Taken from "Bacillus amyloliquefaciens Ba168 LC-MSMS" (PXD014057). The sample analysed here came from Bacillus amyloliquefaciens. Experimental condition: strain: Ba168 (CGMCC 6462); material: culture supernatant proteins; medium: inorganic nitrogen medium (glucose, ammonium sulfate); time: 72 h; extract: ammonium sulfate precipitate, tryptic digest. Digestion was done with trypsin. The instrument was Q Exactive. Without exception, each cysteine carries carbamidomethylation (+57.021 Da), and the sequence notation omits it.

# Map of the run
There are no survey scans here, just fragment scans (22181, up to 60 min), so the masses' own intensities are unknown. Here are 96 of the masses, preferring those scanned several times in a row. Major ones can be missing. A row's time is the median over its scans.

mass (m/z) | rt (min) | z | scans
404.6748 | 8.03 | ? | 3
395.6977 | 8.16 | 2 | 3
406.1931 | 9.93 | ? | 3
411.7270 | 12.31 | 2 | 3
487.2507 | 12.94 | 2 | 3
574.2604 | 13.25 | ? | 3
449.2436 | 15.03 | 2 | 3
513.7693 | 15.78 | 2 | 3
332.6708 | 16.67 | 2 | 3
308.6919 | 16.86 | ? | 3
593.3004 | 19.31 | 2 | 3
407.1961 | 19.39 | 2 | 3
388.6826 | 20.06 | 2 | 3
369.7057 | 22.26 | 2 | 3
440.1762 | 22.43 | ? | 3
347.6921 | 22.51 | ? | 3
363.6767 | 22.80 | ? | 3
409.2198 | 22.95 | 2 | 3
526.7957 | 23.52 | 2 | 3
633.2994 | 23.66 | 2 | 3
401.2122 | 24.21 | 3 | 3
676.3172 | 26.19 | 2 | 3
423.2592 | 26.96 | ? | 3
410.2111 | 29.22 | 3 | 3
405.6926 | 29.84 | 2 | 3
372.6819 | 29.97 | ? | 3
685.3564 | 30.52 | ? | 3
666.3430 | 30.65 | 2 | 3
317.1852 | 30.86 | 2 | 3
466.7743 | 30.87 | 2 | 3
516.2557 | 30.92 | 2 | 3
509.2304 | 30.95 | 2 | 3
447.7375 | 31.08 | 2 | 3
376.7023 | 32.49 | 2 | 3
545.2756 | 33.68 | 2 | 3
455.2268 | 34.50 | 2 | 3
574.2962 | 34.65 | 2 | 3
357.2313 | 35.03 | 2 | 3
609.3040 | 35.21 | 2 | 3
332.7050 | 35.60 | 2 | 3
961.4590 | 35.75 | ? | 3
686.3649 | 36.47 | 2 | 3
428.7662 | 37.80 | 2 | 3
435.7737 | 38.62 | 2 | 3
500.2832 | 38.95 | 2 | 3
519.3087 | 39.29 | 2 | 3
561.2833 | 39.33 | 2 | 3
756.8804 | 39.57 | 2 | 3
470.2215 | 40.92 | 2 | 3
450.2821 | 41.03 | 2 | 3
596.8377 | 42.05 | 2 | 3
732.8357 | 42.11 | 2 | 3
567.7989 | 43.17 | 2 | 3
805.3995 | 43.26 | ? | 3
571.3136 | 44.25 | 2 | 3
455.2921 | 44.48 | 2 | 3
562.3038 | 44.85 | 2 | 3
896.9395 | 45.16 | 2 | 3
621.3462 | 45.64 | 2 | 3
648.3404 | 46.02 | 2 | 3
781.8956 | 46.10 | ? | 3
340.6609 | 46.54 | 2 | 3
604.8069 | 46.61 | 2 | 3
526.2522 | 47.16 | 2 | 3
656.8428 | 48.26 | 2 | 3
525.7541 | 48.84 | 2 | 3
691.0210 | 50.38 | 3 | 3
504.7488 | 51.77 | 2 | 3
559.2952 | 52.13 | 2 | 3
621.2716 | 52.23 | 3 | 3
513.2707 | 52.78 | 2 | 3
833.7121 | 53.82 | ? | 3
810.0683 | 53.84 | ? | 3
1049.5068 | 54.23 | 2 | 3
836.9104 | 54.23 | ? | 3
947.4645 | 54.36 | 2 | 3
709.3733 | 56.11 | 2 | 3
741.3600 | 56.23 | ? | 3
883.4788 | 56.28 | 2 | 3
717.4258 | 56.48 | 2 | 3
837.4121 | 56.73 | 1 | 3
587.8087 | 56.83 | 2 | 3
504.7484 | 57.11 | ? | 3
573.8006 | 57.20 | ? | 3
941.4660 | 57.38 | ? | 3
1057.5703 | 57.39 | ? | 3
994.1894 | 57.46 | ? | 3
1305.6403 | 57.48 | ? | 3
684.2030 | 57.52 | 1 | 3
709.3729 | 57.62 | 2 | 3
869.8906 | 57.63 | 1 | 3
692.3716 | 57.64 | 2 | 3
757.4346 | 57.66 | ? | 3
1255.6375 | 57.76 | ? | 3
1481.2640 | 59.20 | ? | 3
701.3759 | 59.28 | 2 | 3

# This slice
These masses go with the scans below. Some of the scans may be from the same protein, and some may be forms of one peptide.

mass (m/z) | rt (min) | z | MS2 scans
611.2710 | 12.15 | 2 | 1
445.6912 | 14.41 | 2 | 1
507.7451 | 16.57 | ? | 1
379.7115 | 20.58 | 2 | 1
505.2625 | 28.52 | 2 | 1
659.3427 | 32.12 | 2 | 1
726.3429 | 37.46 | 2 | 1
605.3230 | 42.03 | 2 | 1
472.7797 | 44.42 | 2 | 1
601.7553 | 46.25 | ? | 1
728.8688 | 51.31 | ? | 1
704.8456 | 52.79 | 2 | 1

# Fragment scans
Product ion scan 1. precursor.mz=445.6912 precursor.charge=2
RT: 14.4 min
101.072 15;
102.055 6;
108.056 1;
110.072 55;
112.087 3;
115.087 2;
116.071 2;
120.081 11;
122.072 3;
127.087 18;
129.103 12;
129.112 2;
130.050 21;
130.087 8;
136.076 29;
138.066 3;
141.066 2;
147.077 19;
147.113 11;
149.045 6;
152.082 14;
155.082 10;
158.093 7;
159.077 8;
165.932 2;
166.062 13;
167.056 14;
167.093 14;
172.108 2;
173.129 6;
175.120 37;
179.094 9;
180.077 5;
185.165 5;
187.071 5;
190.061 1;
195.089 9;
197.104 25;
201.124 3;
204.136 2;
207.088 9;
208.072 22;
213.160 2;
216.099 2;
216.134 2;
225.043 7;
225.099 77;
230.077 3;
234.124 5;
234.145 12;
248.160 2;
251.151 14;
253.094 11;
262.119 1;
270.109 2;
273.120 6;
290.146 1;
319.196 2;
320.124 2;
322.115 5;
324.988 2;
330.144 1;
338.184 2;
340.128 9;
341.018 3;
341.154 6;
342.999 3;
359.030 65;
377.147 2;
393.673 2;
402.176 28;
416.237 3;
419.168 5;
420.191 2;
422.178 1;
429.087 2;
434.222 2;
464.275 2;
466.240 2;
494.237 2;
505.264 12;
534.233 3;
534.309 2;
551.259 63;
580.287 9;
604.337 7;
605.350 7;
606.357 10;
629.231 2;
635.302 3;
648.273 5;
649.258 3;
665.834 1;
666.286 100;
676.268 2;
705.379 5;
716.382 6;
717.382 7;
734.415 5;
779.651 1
Match: SHDGGFDR [secure]
From: SH3 domain-containing protein (PV946_19895, A0AAP4DK38)
Fragment annotation: 110.072 (Imm-H), 112.087 (Imm-R-17), 120.081 (Imm-F), 129.112 (Imm-R), 158.093 (y1-17), 175.120 (y1), 197.104 (a2), 207.088 (b2-18), 225.099 (b2), 230.077 (internal DGG), 253.094 (internal HD), 262.119 (internal GGF), 273.120 (y2-17), 290.146 (y2), 320.124 (internal GFD), 322.115 (b3-18), 340.128 (b3), 377.147 (internal DGGF), 402.176 (y7(2+)), 420.191 (y3-17), 494.237 (y4), 534.233 (y5-17), 551.259 (y5), 648.273 (y6-18), 649.258 (y6-17), 666.286 (y6)

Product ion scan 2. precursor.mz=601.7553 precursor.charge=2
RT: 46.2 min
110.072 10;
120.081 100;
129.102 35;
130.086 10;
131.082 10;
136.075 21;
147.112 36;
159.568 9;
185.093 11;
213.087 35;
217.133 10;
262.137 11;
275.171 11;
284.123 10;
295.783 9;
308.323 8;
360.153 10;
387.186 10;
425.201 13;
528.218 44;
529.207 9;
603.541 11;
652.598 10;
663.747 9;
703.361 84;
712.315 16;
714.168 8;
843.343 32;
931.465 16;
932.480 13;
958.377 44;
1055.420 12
Match: FPDMSEAYDK [secure]
From: Purine nucleoside phosphorylase (PV946_01685, A0AAP4DHH6)
Fragment annotation: 120.081 (Imm-F), 129.102 (y1-18), 130.086 (y1-17), 136.075 (Imm-Y), 147.112 (y1), 185.093 (internal PD-28), 213.087 (internal PD), 217.133 (a2), 262.137 (y2), 360.153 (b3), 425.201 (y3), 528.218 (y9(2+)), 712.315 (y6), 843.343 (y7), 958.377 (y8), 1055.420 (y9)

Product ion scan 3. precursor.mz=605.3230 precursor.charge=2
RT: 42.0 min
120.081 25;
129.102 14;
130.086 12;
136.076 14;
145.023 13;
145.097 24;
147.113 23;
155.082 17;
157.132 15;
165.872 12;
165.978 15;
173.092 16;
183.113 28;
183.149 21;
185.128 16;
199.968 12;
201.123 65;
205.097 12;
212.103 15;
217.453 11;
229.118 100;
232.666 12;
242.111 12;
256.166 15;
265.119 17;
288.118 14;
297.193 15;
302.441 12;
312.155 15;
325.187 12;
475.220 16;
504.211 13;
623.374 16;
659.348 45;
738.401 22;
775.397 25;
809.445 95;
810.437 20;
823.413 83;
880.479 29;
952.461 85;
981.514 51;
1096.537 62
Match: IDTAADTYIVK [favoured]; else LDTAADTYIVK [outside chance]
Leucine and isoleucine cannot be told apart here.
From: SH3 domain-containing protein (PV946_19895, A0AAP4DK38)
Fragment annotation under the best match: 129.102 (y1-18), 130.086 (y1-17), 136.076 (Imm-Y), 145.097 (internal TA-28), 147.113 (y1), 155.082 (internal TA-18), 173.092 (internal TA), 201.123 (a2), 229.118 (b2), 265.119 (internal TY), 288.118 (internal DTA), 312.155 (b3-18), 623.374 (y5), 738.401 (y6), 809.445 (y7), 880.479 (y8), 981.514 (y9), 1096.537 (y10)

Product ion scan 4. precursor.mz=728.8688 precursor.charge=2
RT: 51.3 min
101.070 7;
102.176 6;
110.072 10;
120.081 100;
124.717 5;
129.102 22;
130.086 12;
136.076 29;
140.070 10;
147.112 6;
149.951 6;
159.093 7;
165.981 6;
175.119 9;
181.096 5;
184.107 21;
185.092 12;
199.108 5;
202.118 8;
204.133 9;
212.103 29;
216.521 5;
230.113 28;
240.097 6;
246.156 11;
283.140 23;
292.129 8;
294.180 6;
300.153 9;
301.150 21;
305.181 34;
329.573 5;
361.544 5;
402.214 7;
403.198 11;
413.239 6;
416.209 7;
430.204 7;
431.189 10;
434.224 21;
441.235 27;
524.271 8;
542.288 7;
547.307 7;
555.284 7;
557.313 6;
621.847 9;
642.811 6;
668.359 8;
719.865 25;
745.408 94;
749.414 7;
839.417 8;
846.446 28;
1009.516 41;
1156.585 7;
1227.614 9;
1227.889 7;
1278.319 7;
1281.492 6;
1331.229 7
Match: QTAFYTPTLETGK [secure]
From: SH3 domain-containing protein (PV946_19895, A0AAP4DK38)
Fragment annotation: 101.070 (a1), 120.081 (Imm-F), 129.102 (y1-18), 130.086 (y1-17), 136.076 (Imm-Y), 147.112 (y1), 181.096 (internal TP-18), 199.108 (internal TP), 202.118 (a2), 204.133 (y2), 212.103 (b2-18), 230.113 (b2), 283.140 (b3-18), 300.153 (internal TPT), 301.150 (b3), 305.181 (y3), 413.239 (internal TPTL), 416.209 (y4-18), 430.204 (b4-18), 431.189 (b4-17), 434.224 (y4), 441.235 (internal PTLE), 547.307 (y5), 719.865 (prec-18(2+)), 745.408 (y7), 846.446 (y8), 1009.516 (y9), 1156.585 (y10), 1227.614 (y11)

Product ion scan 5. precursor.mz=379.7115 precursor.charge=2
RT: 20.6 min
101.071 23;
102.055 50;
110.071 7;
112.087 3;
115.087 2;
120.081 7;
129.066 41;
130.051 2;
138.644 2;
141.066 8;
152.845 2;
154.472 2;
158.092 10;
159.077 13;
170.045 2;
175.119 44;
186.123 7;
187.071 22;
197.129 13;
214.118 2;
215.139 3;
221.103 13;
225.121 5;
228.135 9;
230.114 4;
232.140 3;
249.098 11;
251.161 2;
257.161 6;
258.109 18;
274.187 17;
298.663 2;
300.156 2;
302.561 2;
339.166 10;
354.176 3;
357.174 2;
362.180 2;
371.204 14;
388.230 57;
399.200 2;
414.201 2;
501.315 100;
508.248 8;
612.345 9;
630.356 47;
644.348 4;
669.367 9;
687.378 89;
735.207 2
Match: AGELNVR [secure]
From: SH3 domain-containing protein (PV946_19895, A0AAP4DK38)
Fragment annotation: 101.071 (a2), 102.055 (Imm-E), 112.087 (Imm-R-17), 129.066 (b2), 158.092 (y1-17), 159.077 (internal GE-28), 175.119 (y1), 186.123 (internal NV-28), 187.071 (internal GE), 214.118 (internal NV), 228.135 (internal LN), 230.114 (a3), 251.161 (y4(2+)), 257.161 (y2-17), 258.109 (b3), 274.187 (y2), 300.156 (internal GEL), 339.166 (internal ELN-18), 357.174 (internal ELN), 388.230 (y3), 414.201 (internal GELN), 501.315 (y4), 612.345 (y5-18), 630.356 (y5), 669.367 (y6-18), 687.378 (y6)

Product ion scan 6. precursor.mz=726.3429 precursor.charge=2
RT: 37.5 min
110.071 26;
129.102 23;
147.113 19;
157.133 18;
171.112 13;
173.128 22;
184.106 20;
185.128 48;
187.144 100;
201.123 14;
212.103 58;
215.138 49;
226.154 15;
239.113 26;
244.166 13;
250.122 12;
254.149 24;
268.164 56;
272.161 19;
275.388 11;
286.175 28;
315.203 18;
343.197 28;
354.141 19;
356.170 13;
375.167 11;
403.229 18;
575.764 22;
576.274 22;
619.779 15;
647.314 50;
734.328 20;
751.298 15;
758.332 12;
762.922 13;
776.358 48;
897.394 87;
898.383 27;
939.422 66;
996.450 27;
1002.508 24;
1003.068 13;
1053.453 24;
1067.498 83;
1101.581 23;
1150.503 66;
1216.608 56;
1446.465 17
Match: TLSPNYEAGSMGPK [secure]
From: Glucose-6-phosphate 1-dehydrogenase (zwf, A0AAP4DGQ7)
Fragment annotation: 129.102 (y1-18), 147.113 (y1), 187.144 (a2), 215.138 (b2), 226.154 (y2-18), 244.166 (y2), 375.167 (internal PNY), 575.764 (y11(2+)), 576.274 (y6), 647.314 (y7), 776.358 (y8), 939.422 (y9), 1053.453 (y10), 1150.503 (y11)
Probable co-eluting peptide: IATVAVYTDDQQK/2 at m/z 726.37, with 185.128 (b2), 286.175 (b3), 403.229 (y3), 734.328 (y6), 897.394 (y7), 1067.498 (y9)

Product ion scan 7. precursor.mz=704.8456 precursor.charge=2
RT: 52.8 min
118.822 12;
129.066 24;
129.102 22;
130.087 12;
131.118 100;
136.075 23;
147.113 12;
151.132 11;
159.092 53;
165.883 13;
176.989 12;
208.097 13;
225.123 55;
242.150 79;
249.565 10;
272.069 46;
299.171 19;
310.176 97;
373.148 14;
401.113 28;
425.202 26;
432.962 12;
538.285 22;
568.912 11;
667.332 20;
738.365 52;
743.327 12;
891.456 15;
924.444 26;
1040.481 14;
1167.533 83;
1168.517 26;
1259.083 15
Match: LQGADWAEIDYK [probable]
From: SH3 domain-containing protein (PV946_19895, A0AAP4DK38)
Fragment annotation: 129.066 (internal GA), 129.102 (y1-18), 130.087 (y1-17), 136.075 (Imm-Y), 147.113 (y1), 159.092 (Imm-W), 225.123 (b2-17), 242.150 (b2), 299.171 (b3), 310.176 (y2), 373.148 (internal ADW), 425.202 (y3), 538.285 (y4), 667.332 (y5), 738.365 (y6), 924.444 (y7), 1167.533 (y10)

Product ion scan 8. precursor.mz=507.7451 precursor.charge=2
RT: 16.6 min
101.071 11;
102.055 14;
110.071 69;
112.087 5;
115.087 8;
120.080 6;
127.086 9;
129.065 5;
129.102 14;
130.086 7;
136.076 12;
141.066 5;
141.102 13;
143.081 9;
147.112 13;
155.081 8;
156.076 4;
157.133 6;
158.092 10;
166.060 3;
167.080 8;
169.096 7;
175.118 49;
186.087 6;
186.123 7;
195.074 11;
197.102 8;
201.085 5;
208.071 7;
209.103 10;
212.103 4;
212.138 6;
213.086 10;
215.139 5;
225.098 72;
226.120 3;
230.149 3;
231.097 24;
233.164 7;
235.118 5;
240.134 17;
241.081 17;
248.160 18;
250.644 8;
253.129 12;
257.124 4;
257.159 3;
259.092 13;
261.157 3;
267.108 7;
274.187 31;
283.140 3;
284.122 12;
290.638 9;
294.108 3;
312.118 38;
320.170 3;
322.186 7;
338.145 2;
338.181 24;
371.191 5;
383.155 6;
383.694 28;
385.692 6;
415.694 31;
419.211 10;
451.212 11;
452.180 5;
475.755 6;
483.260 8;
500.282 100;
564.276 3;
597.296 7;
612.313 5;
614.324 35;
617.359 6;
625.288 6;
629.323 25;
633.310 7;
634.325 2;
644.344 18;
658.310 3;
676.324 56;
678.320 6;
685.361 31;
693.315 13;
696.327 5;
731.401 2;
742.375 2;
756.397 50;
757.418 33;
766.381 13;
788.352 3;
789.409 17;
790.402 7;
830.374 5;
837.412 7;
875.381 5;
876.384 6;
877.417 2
Match: EEAANPEVR [secure]
From: DUF378 domain-containing protein (PV946_18465, A0A9Q3LJR7)
Fragment annotation: 102.055 (a1), 112.087 (Imm-R-17), 158.092 (y1-17), 175.118 (y1), 231.097 (a2), 241.081 (b2-18), 250.644 (y4(2+)), 257.124 (internal AAN), 257.159 (y2-17), 259.092 (b2), 274.187 (y2), 283.140 (internal ANP), 312.118 (b3-18), 383.155 (b4-18), 483.260 (y4-17), 500.282 (y4), 597.296 (y5-17), 614.324 (y5), 685.361 (y6), 756.397 (y7)

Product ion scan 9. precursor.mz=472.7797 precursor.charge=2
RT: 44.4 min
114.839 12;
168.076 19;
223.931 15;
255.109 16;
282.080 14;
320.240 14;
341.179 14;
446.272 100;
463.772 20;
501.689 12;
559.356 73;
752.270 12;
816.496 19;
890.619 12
Match: QGSIIGTLR [probable]
From: SH3 domain-containing protein (PV946_19895, A0AAP4DK38)
Fragment annotation: 168.076 (b2-18), 255.109 (b3-18), 446.272 (y4), 463.772 (prec-18(2+)), 559.356 (y5), 816.496 (y8)

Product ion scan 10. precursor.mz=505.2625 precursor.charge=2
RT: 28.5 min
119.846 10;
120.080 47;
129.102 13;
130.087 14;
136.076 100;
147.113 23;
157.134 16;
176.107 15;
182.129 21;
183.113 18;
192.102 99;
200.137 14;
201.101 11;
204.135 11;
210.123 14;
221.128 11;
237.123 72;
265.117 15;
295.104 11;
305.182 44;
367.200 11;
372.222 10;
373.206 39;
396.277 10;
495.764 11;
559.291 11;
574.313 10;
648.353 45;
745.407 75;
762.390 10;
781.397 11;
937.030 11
Against scan 4, this peptide measures about 447.21 Da lighter. Recurring here: that scan's y1, y2, y3 and y7.
Match: YTPTLETGK [secure]
From: SH3 domain-containing protein (PV946_19895, A0AAP4DK38)
Fragment annotation: 129.102 (y1-18), 130.087 (y1-17), 136.076 (Imm-Y), 147.113 (y1), 204.135 (y2), 237.123 (a2), 265.117 (b2), 305.182 (y3), 373.206 (y7(2+)), 648.353 (y6), 745.407 (y7)

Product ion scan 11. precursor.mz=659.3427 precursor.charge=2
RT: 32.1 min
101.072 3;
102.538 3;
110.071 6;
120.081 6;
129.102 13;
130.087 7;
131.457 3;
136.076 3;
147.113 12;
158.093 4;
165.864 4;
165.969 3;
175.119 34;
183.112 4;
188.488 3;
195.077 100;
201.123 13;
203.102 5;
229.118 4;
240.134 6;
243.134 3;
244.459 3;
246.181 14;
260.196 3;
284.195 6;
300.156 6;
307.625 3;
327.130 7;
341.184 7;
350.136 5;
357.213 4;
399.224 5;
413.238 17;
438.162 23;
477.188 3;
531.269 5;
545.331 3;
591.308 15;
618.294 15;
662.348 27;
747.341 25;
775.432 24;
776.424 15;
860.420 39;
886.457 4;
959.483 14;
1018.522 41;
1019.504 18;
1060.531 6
Match: GTVTVLESGNGGAR [secure]
From: Ring-cleaving dioxygenase (PV946_09975, A0AAP4DI88)
Fragment annotation: 158.093 (y1-17), 175.119 (y1), 240.134 (b3-18), 341.184 (b4-18), 531.269 (y6), 618.294 (y7), 747.341 (y8), 860.420 (y9), 959.483 (y10), 1060.531 (y11)

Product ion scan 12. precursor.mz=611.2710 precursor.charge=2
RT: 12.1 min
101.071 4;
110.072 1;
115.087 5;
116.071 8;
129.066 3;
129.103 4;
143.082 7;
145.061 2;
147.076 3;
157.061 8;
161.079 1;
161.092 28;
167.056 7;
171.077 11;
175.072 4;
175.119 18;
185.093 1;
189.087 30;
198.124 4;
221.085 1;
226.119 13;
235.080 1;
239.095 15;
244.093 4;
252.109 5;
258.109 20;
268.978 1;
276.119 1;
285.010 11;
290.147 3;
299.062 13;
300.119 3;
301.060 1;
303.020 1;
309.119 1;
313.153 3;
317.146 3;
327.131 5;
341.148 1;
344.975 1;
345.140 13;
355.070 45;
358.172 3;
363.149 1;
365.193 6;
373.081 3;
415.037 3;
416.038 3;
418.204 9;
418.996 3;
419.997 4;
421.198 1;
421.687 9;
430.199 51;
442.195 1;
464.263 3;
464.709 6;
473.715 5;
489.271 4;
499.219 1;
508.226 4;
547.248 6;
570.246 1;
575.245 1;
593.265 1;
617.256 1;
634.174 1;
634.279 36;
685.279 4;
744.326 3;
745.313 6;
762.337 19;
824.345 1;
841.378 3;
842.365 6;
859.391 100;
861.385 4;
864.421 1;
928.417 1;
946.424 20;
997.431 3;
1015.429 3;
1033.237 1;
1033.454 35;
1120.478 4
Match: TSSSPQSEQDR [secure]
From: Two-component response regulator ComA (comA, A3KLB8)
Fragment annotation: 101.071 (Imm-Q), 147.076 (internal SS-28), 157.061 (internal SS-18), 161.092 (a2), 171.077 (b2-18), 175.072 (internal SS), 175.119 (y1), 185.093 (internal SP), 189.087 (b2), 198.124 (internal PQ-28), 226.119 (internal PQ), 244.093 (internal QD), 258.109 (b3-18), 276.119 (b3), 290.147 (y2), 313.153 (internal SPQ), 345.140 (b4-18), 363.149 (b4), 418.204 (y3), 421.198 (y7-18(2+)), 421.687 (y7-17(2+)), 430.199 (y7(2+)), 442.195 (b5-18), 464.709 (y8-18(2+)), 473.715 (y8(2+)), 508.226 (y9-18(2+)), 547.248 (y4), 570.246 (b6-18), 617.256 (y5-17), 634.279 (y5), 685.279 (internal PQSEQD), 744.326 (y6-18), 745.313 (y6-17), 762.337 (y6), 841.378 (y7-18), 842.365 (y7-17), 859.391 (y7), 928.417 (y8-18), 946.424 (y8), 1033.454 (y9), 1120.478 (y10)

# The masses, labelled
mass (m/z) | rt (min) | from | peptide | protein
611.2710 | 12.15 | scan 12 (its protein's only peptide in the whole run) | TSSSPQSEQDR | comA (rests on one peptide)
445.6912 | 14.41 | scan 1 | SHDGGFDR | SH3 domain-containing protein (A0AAP4DK38)
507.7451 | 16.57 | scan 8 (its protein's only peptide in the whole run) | EEAANPEVR | DUF378 domain-containing protein (A0A9Q3LJR7) (rests on one peptide)
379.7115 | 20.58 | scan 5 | AGELNVR | SH3 domain-containing protein (A0AAP4DK38)
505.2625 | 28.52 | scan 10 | YTPTLETGK | SH3 domain-containing protein (A0AAP4DK38)
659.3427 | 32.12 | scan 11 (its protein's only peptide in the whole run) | GTVTVLESGNGGAR | Ring-cleaving dioxygenase (A0AAP4DI88) (rests on one peptide)
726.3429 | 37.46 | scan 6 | TLSPNYEAGSMGPK | zwf
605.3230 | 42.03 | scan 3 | IDTAADTYIVK (I or L uncertain) | SH3 domain-containing protein (A0AAP4DK38)
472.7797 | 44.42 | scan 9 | QGSIIGTLR | SH3 domain-containing protein (A0AAP4DK38)
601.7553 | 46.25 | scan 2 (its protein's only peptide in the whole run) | FPDMSEAYDK | Purine nucleoside phosphorylase (A0AAP4DHH6) (rests on one peptide)
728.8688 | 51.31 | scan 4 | QTAFYTPTLETGK | SH3 domain-containing protein (A0AAP4DK38)
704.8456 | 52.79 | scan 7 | LQGADWAEIDYK | SH3 domain-containing protein (A0AAP4DK38)

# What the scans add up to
- Scans 1, 3, 4, 5, 7, 9 and 10: 7 peptides of SH3 domain-containing protein (PV946_19895, A0AAP4DK38). These scans cover residues 41-58, 64-72, 82-93, 116-128 and 146-153 of its 175 residues.